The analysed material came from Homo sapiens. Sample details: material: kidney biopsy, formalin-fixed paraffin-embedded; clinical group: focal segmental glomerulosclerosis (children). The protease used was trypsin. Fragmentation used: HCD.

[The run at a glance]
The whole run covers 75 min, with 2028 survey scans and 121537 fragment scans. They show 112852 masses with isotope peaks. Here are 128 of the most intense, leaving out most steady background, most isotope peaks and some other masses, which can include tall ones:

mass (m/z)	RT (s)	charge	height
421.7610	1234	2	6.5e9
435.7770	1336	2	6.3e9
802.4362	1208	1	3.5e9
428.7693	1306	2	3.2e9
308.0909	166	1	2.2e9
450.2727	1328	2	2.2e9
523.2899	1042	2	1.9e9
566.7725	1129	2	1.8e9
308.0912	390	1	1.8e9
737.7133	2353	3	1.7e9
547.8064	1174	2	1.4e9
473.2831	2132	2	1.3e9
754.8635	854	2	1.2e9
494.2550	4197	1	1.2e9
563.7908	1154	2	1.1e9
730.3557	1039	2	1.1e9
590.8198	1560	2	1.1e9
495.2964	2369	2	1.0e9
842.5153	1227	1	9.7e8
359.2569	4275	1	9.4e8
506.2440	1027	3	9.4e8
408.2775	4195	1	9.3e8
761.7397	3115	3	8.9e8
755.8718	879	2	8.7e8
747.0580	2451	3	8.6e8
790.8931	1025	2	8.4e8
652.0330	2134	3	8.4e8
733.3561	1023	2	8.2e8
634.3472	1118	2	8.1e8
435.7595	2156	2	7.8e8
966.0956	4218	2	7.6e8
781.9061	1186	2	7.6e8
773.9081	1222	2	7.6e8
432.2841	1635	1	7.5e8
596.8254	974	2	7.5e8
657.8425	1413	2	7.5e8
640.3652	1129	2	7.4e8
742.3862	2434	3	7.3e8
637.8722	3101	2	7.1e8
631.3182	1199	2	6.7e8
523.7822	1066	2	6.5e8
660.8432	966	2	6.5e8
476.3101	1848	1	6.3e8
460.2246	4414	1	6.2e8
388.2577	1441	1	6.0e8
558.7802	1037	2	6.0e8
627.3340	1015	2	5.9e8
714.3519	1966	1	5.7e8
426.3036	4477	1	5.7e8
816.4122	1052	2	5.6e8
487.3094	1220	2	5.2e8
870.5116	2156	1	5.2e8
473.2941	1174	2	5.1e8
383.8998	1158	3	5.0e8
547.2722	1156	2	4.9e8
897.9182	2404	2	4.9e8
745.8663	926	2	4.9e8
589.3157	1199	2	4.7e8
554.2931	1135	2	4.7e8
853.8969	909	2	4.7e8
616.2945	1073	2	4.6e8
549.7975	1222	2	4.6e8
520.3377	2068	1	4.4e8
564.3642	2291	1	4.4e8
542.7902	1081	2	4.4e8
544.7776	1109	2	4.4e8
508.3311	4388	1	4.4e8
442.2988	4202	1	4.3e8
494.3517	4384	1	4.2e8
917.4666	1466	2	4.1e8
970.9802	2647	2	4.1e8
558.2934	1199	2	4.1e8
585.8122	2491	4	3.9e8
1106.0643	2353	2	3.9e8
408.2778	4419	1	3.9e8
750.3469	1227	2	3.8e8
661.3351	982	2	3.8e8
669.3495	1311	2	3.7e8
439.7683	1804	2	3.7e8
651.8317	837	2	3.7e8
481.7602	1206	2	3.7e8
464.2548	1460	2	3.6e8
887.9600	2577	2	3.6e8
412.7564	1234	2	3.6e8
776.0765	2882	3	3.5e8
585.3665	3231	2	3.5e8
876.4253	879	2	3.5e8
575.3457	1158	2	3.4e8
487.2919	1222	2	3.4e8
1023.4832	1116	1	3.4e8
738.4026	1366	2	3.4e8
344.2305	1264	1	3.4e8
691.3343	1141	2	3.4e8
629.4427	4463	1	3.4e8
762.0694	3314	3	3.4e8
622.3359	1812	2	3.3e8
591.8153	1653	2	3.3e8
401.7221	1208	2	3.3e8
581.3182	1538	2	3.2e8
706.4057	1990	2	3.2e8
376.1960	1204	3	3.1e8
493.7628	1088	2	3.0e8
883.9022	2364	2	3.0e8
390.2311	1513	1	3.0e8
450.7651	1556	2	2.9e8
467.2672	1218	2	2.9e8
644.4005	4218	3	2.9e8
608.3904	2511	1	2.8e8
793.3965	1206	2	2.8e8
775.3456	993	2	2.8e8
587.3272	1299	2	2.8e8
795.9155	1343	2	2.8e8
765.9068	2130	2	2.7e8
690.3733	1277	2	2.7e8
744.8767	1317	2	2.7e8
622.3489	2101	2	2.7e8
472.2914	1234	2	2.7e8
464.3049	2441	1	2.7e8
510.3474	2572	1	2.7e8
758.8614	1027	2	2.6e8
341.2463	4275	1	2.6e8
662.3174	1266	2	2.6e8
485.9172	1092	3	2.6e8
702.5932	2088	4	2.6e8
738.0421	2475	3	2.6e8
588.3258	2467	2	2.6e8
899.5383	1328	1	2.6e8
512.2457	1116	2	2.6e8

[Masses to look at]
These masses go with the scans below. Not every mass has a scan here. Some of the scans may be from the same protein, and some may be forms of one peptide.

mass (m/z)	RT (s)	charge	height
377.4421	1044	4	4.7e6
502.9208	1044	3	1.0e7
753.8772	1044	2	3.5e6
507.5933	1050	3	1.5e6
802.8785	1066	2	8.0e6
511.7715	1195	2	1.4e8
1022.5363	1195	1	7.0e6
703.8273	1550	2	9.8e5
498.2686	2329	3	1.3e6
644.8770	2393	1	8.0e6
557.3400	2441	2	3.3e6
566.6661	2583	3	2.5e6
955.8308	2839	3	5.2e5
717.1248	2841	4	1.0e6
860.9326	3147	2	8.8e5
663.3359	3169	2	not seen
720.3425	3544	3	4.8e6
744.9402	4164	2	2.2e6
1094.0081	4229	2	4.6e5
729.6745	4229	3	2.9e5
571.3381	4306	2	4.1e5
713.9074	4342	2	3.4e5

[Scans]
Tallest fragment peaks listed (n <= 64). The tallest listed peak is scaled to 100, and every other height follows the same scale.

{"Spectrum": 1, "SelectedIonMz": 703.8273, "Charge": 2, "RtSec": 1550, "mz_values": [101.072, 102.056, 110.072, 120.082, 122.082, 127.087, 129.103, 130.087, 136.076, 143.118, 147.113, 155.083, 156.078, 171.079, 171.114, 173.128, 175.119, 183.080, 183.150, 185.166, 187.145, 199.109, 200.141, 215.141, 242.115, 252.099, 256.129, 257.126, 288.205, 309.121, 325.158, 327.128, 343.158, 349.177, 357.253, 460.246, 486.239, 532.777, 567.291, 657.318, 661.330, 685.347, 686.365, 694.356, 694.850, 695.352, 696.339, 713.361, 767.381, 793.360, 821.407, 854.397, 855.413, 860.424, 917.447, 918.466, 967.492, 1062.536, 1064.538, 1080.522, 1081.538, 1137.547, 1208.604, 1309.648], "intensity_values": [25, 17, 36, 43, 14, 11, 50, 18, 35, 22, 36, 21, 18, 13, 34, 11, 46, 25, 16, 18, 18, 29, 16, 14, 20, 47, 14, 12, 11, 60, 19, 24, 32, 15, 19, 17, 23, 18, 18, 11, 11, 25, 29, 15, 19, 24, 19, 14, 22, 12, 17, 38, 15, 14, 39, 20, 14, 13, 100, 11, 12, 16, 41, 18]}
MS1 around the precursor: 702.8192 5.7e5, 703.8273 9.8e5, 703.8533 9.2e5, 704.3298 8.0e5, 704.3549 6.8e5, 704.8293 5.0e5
Peak identities: [(309.121, "b_4-H2O"), (129.103, "y_1-H2O"), (252.099, "b_3-H2O"), (120.082, "immonium F"), (917.447, "y_8"), (110.072, "immonium H"), (147.113, "y_1"), (136.076, "immonium Y"), (183.080, "b_2"), (695.352, "y_6-H2O"), (327.128, "b_4"), (486.239, "y_4"), (155.083, "a_2"), (242.115, "a_3"), (696.339, "y_6-NH3"), (130.087, "y_1-NH3"), (1137.547, "y_10"), (349.177, "y_3"), (860.424, "y_7"), (713.361, "y_6"), (661.330, "y_12++"), (1080.522, "y_9")]
Sequences that fit:
  [+27.9949]-GPSGYGFNLHSDK (confidence 0.85)
  anything else (confidence 0.15)
Source protein: Na(+)/H(+) exchange regulatory cofactor NHE-RF1 (NHERF1, O14745)

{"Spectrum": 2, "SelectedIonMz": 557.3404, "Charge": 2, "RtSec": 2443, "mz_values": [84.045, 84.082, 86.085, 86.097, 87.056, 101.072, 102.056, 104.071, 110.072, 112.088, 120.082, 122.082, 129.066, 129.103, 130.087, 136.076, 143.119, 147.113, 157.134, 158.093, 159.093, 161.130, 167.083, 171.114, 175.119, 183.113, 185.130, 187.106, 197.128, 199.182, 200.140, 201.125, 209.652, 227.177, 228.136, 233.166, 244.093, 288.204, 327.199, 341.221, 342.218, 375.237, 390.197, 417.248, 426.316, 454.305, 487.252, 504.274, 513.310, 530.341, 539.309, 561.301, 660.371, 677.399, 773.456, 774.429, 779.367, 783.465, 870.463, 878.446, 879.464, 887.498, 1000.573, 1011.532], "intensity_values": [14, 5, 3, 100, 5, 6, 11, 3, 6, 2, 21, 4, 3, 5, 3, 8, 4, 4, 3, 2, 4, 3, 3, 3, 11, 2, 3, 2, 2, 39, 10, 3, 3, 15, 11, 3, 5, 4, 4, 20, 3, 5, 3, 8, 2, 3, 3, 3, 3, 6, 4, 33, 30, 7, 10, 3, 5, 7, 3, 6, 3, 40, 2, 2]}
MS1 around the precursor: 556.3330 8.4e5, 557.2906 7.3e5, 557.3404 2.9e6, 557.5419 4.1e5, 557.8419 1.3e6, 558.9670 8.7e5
Peak identities: [(86.097, "immonium L/I"), (887.498, "y_8"), (199.182, "a_2"), (561.301, "y_5"), (660.371, "y_6"), (341.221, "b_3"), (227.177, "b_2"), (84.045, "immonium E-H2O"), (228.136, "int(IN)"), (102.056, "immonium E"), (175.119, "y_1"), (200.140, "int(IN-CO)"), (773.456, "y_7"), (87.056, "immonium N"), (375.237, "y_3"), (288.204, "y_2"), (487.252, "y_4-NH3"), (201.125, "int(SL)"), (454.305, "b_4"), (183.113, "int(SL-H2O)"), (158.093, "y_1-NH3"), (112.088, "immonium R-NH3")]
Sequences that fit:
  LINLVGESLR (confidence 0.99)
Source protein: Large proline-rich protein BAG6 (BAG6, P46379)

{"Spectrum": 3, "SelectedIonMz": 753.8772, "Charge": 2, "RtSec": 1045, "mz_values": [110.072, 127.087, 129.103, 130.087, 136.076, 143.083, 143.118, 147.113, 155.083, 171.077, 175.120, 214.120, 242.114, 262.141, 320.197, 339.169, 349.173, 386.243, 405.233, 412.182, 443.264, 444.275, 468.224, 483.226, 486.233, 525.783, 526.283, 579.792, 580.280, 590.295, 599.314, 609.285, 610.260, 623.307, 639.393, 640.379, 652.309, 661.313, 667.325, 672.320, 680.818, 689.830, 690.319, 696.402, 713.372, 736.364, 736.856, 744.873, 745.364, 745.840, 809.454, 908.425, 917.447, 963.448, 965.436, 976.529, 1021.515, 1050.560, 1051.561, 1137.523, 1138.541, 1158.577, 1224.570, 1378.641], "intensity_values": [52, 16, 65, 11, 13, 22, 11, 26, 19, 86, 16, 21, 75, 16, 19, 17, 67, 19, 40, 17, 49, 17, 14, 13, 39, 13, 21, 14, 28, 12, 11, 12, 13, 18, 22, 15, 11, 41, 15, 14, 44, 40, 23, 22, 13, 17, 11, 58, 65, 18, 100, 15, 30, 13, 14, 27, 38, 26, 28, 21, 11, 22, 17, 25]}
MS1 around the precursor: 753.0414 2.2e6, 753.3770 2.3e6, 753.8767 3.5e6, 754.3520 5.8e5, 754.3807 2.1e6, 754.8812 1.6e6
Relative to scan 1, this peptide measures about 100.10 Da heavier. Shared peaks include scan 1's y_1, y_3, y_4, y_8 and y_10.
Peak identities: [(242.114, "int(GPS)"), (349.173, "y_3"), (745.364, "precursor-NH3++"), (129.103, "y_1-H2O"), (744.873, "precursor-H2O++"), (110.072, "immonium H"), (680.818, "b_13++"), (661.313, "y_12++"), (689.830, "y_13++"), (486.233, "y_4"), (1021.515, "b_10"), (917.447, "y_8"), (147.113, "y_1"), (1378.641, "y_13"), (1158.577, "b_11"), (1137.523, "y_10"), (155.083, "int(GP)"), (623.307, "b_12++"), (1224.570, "y_11"), (127.087, "int(GP-CO)"), (262.141, "y_2"), (908.425, "b_9"), (579.792, "b_11++"), (468.224, "y_4-H2O"), (136.076, "immonium Y"), (590.295, "b_6"), (652.309, "y_12-H2O++"), (130.087, "y_1-NH3"), (599.314, "y_5")]
Sequences that fit:
  KGPSGYGFNLHSDK (confidence 0.99)
Source protein: Na(+)/H(+) exchange regulatory cofactor NHE-RF1 (NHERF1, O14745)

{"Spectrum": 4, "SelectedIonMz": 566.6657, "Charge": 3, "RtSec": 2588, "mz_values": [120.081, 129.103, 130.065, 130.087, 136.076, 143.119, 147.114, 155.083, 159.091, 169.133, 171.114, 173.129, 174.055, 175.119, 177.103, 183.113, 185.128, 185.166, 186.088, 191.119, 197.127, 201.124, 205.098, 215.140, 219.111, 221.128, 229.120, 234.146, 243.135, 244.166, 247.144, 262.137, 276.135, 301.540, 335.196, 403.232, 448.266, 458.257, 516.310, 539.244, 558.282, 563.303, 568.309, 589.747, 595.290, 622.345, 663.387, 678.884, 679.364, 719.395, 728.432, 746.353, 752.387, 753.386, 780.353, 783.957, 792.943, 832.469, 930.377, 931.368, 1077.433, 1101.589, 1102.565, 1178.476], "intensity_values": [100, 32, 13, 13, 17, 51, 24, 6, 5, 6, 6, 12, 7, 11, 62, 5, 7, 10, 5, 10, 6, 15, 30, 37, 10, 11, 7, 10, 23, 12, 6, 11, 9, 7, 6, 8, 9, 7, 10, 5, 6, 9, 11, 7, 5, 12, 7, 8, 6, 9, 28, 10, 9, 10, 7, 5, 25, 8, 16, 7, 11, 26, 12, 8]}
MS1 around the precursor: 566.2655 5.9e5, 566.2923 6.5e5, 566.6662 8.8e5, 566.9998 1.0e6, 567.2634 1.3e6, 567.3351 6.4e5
Peak identities: [(215.140, "a_2"), (129.103, "y_1-H2O"), (728.432, "y_14++"), (1101.589, "y_11"), (792.943, "y_15++"), (147.114, "y_1"), (243.135, "b_2"), (130.087, "y_1-NH3"), (622.345, "y_12++"), (234.146, "y_2"), (563.303, "y_5"), (719.395, "y_7"), (678.884, "y_13++"), (832.469, "y_8"), (335.196, "y_3")]
Sequences that fit:
  IEVIK[+14.0157]PGDLGVDLTSK (confidence 0.85)
  anything else (confidence 0.15)
Source protein: Electron transfer flavoprotein subunit beta (ETFB, P38117)

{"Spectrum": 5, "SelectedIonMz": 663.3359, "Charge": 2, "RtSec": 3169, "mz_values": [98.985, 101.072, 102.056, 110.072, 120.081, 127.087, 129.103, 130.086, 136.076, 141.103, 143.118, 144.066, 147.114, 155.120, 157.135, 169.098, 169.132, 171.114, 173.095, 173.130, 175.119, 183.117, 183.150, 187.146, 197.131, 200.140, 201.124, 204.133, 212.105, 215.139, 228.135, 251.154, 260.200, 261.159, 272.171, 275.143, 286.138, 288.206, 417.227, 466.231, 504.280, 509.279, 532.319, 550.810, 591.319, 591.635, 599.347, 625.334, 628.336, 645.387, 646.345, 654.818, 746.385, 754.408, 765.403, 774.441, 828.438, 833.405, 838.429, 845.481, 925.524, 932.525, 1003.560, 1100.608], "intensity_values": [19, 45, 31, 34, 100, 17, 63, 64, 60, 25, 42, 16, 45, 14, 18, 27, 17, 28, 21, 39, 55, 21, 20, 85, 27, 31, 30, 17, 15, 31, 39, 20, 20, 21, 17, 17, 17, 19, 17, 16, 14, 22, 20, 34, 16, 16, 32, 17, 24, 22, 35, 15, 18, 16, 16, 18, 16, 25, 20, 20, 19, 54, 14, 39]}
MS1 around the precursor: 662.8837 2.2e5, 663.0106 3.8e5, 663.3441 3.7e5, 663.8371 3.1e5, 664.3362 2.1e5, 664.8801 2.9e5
Peak identities: none made
Sequences that fit: no reliable match

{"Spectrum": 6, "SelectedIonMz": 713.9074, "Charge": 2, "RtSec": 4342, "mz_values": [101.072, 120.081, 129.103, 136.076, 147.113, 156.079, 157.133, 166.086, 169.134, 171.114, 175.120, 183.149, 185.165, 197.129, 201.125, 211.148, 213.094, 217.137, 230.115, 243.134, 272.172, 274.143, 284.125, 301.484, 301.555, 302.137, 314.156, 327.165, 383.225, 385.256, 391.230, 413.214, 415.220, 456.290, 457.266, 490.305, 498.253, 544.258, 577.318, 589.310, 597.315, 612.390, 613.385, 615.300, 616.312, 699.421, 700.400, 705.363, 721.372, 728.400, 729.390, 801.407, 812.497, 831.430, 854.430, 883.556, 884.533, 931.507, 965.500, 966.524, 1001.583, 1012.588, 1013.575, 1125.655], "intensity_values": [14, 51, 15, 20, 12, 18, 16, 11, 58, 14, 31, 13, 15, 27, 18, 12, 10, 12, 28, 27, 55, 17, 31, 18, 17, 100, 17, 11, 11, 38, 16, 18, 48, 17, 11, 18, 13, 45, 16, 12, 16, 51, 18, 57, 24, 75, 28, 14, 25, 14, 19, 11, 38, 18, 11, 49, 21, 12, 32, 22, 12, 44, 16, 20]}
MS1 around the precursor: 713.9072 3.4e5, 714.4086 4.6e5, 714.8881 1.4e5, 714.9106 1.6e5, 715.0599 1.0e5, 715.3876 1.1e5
Peak identities: [(302.137, "b_3"), (699.421, "y_7"), (615.300, "b_6"), (272.172, "y_2"), (612.390, "y_6"), (415.220, "b_4"), (544.258, "b_5"), (1012.588, "y_10"), (385.256, "y_3"), (812.497, "y_8"), (284.125, "b_3-H2O"), (175.120, "y_1"), (243.134, "int(LE)"), (1125.655, "y_11"), (201.125, "int(LS)"), (456.290, "y_4"), (274.143, "a_3"), (171.114, "int(VA)"), (854.430, "b_9-H2O")]
Sequences that fit:
  [+27.9949]-SSVLEALSGVALPR (confidence 0.90)
Source protein: Interferon-induced GTP-binding protein Mx2 (MX2, P20592) (or a close relative)

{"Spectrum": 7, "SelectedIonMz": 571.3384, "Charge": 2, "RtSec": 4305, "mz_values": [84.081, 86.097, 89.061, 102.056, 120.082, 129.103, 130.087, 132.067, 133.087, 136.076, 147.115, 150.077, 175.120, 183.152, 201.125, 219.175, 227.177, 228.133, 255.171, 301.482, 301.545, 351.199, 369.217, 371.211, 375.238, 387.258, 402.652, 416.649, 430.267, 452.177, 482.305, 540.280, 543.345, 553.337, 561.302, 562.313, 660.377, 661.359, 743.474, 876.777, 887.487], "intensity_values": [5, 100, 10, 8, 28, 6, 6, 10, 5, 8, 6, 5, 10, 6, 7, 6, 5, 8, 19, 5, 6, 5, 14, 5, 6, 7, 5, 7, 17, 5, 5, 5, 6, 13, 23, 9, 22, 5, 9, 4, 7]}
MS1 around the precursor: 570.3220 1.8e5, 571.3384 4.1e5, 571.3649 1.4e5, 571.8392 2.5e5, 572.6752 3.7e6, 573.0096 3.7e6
Compared with scan 2, this peptide measures about 28.00 Da heavier. The peaks in common include scan 2's y_1, y_3, y_5, y_6 and y_8. Shifted by that mass: scan 2's b_2 to 255.171, b_3 to 369.217, b_4 to 482.305.
Peak identities: [(86.097, "immonium L/I"), (561.302, "y_5"), (660.377, "y_6"), (255.171, "b_2"), (369.217, "b_3"), (175.120, "y_1"), (102.056, "immonium E"), (887.487, "y_8"), (201.125, "int(SL)"), (375.238, "y_3"), (227.177, "a_2"), (351.199, "b_3-H2O"), (482.305, "b_4")]
Sequences that fit:
  [+27.9949]-LINLVGESLR (confidence 0.85)
  anything else (confidence 0.15)
Source protein: Large proline-rich protein BAG6 (BAG6, P46379)

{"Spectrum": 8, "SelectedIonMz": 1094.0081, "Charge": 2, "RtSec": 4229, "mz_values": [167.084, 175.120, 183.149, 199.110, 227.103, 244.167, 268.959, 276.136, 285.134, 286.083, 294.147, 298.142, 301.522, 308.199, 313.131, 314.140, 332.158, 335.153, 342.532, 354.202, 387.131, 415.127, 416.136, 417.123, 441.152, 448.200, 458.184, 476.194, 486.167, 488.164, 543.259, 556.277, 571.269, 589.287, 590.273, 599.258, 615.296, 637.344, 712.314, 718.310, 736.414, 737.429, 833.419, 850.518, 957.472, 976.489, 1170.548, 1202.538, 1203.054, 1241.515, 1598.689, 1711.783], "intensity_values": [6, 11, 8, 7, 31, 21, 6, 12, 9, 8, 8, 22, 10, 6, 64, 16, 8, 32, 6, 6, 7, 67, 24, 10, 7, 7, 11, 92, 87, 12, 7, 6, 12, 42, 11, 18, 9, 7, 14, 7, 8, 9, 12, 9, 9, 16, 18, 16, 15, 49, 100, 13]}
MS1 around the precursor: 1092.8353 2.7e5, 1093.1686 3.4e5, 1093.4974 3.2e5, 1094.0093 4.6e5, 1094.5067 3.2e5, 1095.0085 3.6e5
Peak identities: [(1598.689, "y_13"), (476.194, "b_3"), (313.131, "b_2"), (1241.515, "y_10"), (589.287, "b_4"), (335.153, "y_2"), (712.314, "y_5"), (1711.783, "y_14"), (571.269, "b_4-H2O"), (458.184, "b_3-H2O"), (175.120, "y_1"), (285.134, "a_2"), (448.200, "a_3")]
Sequences that fit:
  [+27.9949]-FHYLPFLPSTEDVYDC[+57.0215]R (confidence 0.35)
  anything else (confidence 0.65)
Source protein: HLA class II histocompatibility antigen, DR alpha chain (HLA-DRA, P01903), if the peptide is right

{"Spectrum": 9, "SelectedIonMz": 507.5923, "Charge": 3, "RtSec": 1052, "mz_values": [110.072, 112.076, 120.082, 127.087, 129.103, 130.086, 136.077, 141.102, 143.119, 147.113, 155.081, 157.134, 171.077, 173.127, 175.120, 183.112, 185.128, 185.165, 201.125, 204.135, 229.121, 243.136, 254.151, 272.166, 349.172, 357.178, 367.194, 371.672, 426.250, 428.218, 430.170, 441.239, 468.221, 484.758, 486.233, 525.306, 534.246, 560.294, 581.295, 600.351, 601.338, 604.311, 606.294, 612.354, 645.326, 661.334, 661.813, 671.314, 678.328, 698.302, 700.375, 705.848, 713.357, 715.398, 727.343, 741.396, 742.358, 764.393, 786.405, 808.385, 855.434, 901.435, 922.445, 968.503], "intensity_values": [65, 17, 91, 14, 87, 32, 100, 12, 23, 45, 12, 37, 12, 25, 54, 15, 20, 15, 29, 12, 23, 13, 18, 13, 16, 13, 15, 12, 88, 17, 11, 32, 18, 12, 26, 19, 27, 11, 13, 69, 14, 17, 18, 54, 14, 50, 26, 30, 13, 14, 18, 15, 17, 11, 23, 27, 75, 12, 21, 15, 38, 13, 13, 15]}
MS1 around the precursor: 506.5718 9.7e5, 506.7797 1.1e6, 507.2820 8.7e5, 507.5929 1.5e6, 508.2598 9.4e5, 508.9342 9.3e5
Relative to scan 3, this peptide measures about 14.02 Da heavier. Shared peaks include that scan's y_1, y_3 and y_4. Shifted by that mass: scan 3's b_6 to 604.311, b_9 to 922.445.
Peak identities: [(136.077, "immonium Y"), (120.082, "immonium F"), (129.103, "y_1-H2O"), (110.072, "immonium H"), (661.334, "b_7"), (147.113, "y_1"), (130.086, "y_1-NH3"), (441.239, "b_5"), (486.233, "y_4"), (468.221, "y_4-H2O"), (713.357, "y_6"), (604.311, "b_6"), (349.172, "y_3"), (183.112, "b_2-NH3"), (367.194, "b_4-NH3"), (357.178, "y_6++"), (922.445, "b_9"), (581.295, "y_5-H2O")]
Sequences that fit:
  K[+14.0157]GPSGYGFNLHSDK (confidence 0.85)
  anything else (confidence 0.15)
Source protein: Na(+)/H(+) exchange regulatory cofactor NHE-RF1 (NHERF1, O14745)

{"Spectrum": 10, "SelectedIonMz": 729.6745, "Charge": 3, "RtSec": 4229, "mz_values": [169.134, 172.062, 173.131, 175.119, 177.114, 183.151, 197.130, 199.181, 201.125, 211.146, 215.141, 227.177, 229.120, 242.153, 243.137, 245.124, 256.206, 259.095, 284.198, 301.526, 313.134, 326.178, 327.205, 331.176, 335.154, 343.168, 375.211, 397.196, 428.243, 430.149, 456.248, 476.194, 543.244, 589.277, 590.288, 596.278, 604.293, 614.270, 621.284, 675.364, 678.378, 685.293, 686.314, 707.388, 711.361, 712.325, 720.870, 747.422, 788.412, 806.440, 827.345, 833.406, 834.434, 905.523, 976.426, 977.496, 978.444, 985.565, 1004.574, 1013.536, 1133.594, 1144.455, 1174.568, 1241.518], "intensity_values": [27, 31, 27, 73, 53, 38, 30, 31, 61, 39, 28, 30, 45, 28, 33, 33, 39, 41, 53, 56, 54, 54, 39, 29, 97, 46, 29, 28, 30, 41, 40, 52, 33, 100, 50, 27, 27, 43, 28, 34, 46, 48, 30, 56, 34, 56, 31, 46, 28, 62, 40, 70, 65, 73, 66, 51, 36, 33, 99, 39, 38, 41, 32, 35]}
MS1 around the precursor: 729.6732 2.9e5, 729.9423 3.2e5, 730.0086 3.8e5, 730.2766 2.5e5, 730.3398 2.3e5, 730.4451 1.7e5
Peak identities: [(589.277, "b_4"), (335.154, "y_2"), (175.119, "y_1"), (833.406, "b_6"), (712.325, "y_5"), (313.134, "b_2"), (476.194, "b_3"), (1144.455, "y_9"), (827.345, "y_6"), (1241.518, "y_10")]
Sequences that fit:
  [+27.9949]-FHYLPFLPSTEDVYDC[+57.0215]R (confidence 0.90)
Source protein: HLA class II histocompatibility antigen, DR alpha chain (HLA-DRA, P01903)

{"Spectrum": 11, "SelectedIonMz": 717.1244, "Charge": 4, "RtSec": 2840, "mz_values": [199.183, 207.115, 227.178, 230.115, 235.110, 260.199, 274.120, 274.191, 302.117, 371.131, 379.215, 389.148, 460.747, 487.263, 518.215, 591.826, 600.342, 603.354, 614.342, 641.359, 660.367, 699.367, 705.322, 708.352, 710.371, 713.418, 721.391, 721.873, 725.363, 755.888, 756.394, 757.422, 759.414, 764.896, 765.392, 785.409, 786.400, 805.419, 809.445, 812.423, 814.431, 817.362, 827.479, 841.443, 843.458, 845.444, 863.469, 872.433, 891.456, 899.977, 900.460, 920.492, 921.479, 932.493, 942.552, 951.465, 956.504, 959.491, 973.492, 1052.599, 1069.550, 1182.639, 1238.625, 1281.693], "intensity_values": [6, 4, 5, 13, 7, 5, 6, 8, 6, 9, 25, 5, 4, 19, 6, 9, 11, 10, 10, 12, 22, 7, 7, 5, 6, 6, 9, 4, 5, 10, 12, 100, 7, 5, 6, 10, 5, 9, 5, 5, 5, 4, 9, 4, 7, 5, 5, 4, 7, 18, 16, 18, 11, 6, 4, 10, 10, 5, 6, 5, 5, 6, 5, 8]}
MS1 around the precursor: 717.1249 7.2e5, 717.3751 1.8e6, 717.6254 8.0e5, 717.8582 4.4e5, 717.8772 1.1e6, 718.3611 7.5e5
Peak identities: [(757.422, "y_7"), (379.215, "y_7++"), (660.367, "y_6"), (920.492, "y_8"), (230.115, "b_2"), (756.394, "b_13-H2O++ M+1"), (641.359, "b_11++"), (755.888, "b_13-H2O++"), (603.354, "y_5"), (591.826, "b_10++"), (805.419, "b_14-H2O++"), (274.191, "y_2"), (1281.693, "b_11"), (891.456, "b_16-NH3++"), (765.392, "b_13++ M+1"), (973.492, "b_17++"), (1182.639, "b_10"), (199.183, "int(LL-CO)"), (1069.550, "b_9"), (814.431, "b_14++"), (227.178, "int(LL)"), (764.896, "b_13++"), (1238.625, "y_11"), (460.747, "y_8++")]
Sequences that fit:
  TQPLQHHNLLVC[+57.0215]SVNGFYPGSIEVR (confidence 0.90)
Source protein: HLA class II histocompatibility antigen, DR beta 4 chain (HLA-DRB4, P13762)

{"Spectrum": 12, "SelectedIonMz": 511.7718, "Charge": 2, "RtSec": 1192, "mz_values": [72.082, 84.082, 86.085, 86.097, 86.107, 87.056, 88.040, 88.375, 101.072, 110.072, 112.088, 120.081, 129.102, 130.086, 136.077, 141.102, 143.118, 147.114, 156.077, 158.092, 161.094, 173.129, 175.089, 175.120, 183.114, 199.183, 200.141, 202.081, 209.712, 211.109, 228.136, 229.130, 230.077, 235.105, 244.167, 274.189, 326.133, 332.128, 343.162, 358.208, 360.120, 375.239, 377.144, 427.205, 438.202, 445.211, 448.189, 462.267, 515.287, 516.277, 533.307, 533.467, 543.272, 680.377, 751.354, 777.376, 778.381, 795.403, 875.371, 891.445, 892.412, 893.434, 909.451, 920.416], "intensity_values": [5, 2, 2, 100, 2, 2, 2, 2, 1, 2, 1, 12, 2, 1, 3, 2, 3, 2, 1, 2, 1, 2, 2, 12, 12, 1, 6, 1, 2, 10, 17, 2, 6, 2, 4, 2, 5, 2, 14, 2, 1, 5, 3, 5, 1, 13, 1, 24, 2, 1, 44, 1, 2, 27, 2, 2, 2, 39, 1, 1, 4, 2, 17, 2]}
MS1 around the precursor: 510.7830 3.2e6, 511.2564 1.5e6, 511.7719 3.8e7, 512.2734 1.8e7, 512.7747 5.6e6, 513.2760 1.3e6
Peak identities: [(86.097, "immonium L/I"), (533.307, "y_5"), (795.403, "y_7"), (680.377, "y_6"), (462.267, "y_4"), (909.451, "y_8"), (228.136, "b_2"), (343.162, "b_3"), (175.120, "y_1"), (120.081, "immonium F"), (211.109, "b_2-NH3"), (230.077, "int(ND)"), (200.141, "a_2"), (326.133, "b_3-NH3"), (72.082, "immonium V"), (375.239, "y_3"), (892.412, "y_8-NH3"), (358.208, "y_3-NH3"), (87.056, "immonium N"), (88.040, "immonium D"), (778.381, "y_7-NH3"), (274.189, "y_2"), (158.092, "y_1-NH3"), (448.189, "int(NDFA)"), (891.445, "y_8-H2O"), (112.088, "immonium R-NH3"), (516.277, "y_5-NH3"), (202.081, "int(ND-CO)")]
Sequences that fit:
  LNDFASTVR (confidence 0.99)
Source protein: Cytochrome c oxidase subunit 5A, mitochondrial (COX5A, P20674)

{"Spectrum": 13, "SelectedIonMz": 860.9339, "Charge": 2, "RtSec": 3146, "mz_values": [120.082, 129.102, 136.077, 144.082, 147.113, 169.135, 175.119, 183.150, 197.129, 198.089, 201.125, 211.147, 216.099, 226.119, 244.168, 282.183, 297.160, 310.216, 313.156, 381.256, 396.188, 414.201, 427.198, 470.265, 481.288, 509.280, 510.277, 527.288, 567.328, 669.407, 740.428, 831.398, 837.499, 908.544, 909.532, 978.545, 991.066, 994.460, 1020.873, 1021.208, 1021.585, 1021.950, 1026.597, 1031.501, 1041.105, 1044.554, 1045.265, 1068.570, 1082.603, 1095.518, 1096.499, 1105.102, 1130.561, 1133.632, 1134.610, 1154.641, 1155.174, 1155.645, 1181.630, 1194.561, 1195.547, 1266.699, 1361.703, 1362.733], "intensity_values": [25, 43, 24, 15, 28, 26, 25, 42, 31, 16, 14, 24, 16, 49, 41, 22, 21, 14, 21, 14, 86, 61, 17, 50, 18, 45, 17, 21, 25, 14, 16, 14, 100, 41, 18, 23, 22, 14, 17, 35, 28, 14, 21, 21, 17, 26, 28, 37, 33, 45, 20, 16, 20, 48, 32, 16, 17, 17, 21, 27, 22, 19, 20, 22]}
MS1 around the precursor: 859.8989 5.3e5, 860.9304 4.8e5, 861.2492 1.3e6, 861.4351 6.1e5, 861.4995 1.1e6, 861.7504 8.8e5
Peak identities: [(396.188, "b_4-H2O"), (414.201, "b_4"), (470.265, "y_4"), (1095.518, "y_9"), (509.280, "b_5-H2O"), (129.102, "y_1-H2O"), (244.168, "y_2"), (147.113, "y_1"), (1194.561, "y_10"), (136.077, "immonium Y"), (527.288, "b_5"), (313.156, "b_3"), (994.460, "y_8"), (831.398, "y_7")]
Sequences that fit:
  [+27.9949]-GINTLVTYDM[+15.9949]VPEPK (confidence 0.90)
Source protein: Cytochrome c oxidase subunit 5A, mitochondrial (COX5A, P20674)

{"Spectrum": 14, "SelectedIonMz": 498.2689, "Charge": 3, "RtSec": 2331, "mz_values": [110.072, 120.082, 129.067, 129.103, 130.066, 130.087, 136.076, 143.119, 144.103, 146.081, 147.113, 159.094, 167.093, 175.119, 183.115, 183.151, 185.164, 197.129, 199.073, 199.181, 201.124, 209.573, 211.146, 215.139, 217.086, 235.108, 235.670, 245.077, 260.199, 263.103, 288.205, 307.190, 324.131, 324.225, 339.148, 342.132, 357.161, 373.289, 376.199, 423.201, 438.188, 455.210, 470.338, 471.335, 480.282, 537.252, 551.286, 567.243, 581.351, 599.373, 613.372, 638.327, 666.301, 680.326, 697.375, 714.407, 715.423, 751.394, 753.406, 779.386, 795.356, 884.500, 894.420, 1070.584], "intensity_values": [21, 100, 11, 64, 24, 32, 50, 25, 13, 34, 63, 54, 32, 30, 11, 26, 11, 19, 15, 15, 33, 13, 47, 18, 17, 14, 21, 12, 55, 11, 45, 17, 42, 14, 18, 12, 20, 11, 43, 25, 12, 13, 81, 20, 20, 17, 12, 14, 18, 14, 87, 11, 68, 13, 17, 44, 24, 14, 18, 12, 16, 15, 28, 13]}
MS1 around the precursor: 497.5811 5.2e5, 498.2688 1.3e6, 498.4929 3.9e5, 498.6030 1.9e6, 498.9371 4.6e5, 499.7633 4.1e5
Peak identities: [(470.338, "y_4"), (666.301, "b_5"), (129.103, "a_1"), (147.113, "y_1"), (260.199, "y_2"), (159.094, "immonium W"), (714.407, "y_6"), (130.087, "y_1-NH3"), (894.420, "b_7"), (423.201, "b_3"), (235.670, "y_4++"), (110.072, "immonium H"), (697.375, "y_6-NH3"), (884.500, "y_8"), (751.394, "a_6"), (599.373, "y_5"), (1070.584, "y_9"), (779.386, "b_6"), (342.132, "int(DEP)")]
Sequences that fit:
  [+57.0215]-VEHWGLDEPLLK (confidence 0.35)
  VEH[+57.0215]WGLDEPLLK (confidence 0.30)
  VE[+57.0215]HWGLDEPLLK (confidence 0.05)
  anything else (confidence 0.30)
The doubt is over which residue is modified.
Source protein: HLA class II histocompatibility antigen, DR alpha chain (HLA-DRA, P01903) (or a close relative), if the peptide is right

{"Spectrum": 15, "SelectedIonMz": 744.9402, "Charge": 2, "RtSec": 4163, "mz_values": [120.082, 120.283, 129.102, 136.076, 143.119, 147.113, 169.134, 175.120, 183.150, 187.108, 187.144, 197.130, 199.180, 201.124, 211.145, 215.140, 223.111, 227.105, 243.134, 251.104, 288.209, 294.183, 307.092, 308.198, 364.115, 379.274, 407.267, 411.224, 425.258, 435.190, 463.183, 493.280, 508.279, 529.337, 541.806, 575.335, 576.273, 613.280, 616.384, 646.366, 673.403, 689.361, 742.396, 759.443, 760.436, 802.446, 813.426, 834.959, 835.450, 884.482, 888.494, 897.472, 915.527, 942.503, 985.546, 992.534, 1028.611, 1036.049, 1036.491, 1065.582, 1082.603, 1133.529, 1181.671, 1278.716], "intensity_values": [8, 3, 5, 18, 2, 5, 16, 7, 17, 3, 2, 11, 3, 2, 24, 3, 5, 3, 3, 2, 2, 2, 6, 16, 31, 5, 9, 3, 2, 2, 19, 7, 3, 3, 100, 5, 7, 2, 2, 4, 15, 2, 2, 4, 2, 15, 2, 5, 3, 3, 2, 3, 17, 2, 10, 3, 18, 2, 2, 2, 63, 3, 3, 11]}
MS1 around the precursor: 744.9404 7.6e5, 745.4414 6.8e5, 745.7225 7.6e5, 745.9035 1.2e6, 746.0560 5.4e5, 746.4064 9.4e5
Peak identities: [(541.806, "y_10++"), (1082.603, "y_10"), (211.145, "b_2"), (183.150, "a_2"), (169.134, "int(PV-CO)"), (308.198, "b_3"), (1278.716, "y_12"), (197.130, "int(PV)"), (985.546, "y_9"), (407.267, "b_4"), (120.082, "immonium F"), (493.280, "y_9++"), (175.120, "y_1"), (575.335, "y_5"), (379.274, "a_4"), (646.366, "y_6"), (227.105, "int(PE)"), (508.279, "int(PPELA)"), (1181.671, "y_11"), (243.134, "int(EL)"), (215.140, "int(EL-CO)"), (411.224, "int(PELA)"), (888.494, "y_8"), (1065.582, "y_10-NH3"), (294.183, "int(PVP)")]
Sequences that fit:
  PLPVPPELAPFVGR (confidence 0.99)
Source protein: BAR/IMD domain-containing adapter protein 2 (BAIAP2, Q9UQB8)

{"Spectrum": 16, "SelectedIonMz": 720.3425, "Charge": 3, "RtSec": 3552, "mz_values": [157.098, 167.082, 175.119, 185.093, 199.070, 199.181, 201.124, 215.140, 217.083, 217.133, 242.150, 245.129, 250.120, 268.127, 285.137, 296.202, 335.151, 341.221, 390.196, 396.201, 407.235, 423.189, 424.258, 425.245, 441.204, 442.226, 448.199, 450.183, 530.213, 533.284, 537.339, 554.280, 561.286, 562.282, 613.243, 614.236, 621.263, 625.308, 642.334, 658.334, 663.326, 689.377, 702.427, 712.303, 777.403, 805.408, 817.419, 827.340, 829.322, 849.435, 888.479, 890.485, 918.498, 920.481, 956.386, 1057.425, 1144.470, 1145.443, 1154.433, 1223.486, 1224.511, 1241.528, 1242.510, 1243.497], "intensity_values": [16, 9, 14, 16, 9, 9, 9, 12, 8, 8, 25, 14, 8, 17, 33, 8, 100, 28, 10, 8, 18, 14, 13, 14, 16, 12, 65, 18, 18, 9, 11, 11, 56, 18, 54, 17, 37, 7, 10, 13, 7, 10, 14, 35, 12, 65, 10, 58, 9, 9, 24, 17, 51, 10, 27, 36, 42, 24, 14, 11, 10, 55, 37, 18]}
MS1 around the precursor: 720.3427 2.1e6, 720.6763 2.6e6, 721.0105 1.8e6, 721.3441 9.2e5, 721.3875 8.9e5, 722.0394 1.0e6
Compared with scan 10, this peptide measures about 28.00 Da lighter. Recurring here: that scan's y_1, y_2, y_6, y_9 and y_10. Shifted by that mass: scan 10's b_2 to 285.137, b_3 to 448.199, b_4 to 561.286, b_6 to 805.408.
Peak identities: [(335.151, "y_2"), (448.199, "b_3"), (805.408, "b_6"), (827.340, "y_6"), (561.286, "b_4"), (1241.528, "y_10"), (613.243, "y_4"), (918.498, "b_7"), (1144.470, "y_9"), (621.263, "y_10++"), (1057.425, "y_8"), (712.303, "y_5"), (285.137, "b_2"), (956.386, "y_7"), (530.213, "int(PSTED)"), (450.183, "y_3"), (157.098, "int(PS-CO)"), (185.093, "int(PS)"), (175.119, "y_1"), (245.129, "int(PF)"), (658.334, "b_5"), (1223.486, "y_10-H2O"), (1224.511, "y_10-NH3"), (167.082, "int(PS-H2O)"), (217.083, "y_3-NH3++"), (217.133, "int(PF-CO)")]
Sequences that fit:
  FHYLPFLPSTEDVYDC[+57.0215]R (confidence 0.99)
Source protein: HLA class II histocompatibility antigen, DR alpha chain (HLA-DRA, P01903)

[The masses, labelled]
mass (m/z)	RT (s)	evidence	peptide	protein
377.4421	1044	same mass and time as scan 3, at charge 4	KGPSGYGFNLHSDK	NHERF1
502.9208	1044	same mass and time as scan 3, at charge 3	KGPSGYGFNLHSDK	NHERF1
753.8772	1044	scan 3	KGPSGYGFNLHSDK	NHERF1
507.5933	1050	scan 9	K[+14.0157]GPSGYGFNLHSDK	NHERF1
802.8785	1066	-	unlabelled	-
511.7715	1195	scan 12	LNDFASTVR	COX5A
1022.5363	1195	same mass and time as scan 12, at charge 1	LNDFASTVR	COX5A
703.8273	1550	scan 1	[+27.9949]-GPSGYGFNLHSDK	NHERF1
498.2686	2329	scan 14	[+57.0215]-VEHWGLDEPLLK (only a guess)	HLA-DRA (or a close relative), if the peptide is right
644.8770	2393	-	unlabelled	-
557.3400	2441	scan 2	LINLVGESLR	BAG6
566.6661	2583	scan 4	IEVIK[+14.0157]PGDLGVDLTSK	ETFB
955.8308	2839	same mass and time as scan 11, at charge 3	TQPLQHHNLLVC[+57.0215]SVNGFYPGSIEVR	HLA-DRB4
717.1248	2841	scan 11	TQPLQHHNLLVC[+57.0215]SVNGFYPGSIEVR	HLA-DRB4
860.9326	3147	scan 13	[+27.9949]-GINTLVTYDM[+15.9949]VPEPK	COX5A
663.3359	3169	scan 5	unlabelled	-
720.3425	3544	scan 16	FHYLPFLPSTEDVYDC[+57.0215]R	HLA-DRA
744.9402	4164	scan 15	PLPVPPELAPFVGR	BAIAP2
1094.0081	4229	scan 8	[+27.9949]-FHYLPFLPSTEDVYDC[+57.0215]R (only a guess)	HLA-DRA, if the peptide is right
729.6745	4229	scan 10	[+27.9949]-FHYLPFLPSTEDVYDC[+57.0215]R	HLA-DRA
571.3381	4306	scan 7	[+27.9949]-LINLVGESLR	BAG6
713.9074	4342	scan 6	[+27.9949]-SSVLEALSGVALPR	MX2 (or a close relative)

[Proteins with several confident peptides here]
- Scans 1, 3 and 9: 2 peptides of Na(+)/H(+) exchange regulatory cofactor NHE-RF1 (NHERF1, O14745). These scans cover residues 159-172 of its 358 residues.
- Scans 12 and 13: 2 peptides of Cytochrome c oxidase subunit 5A, mitochondrial (COX5A, P20674). These scans cover residues 73-87 and 99-107 of its 150 residues.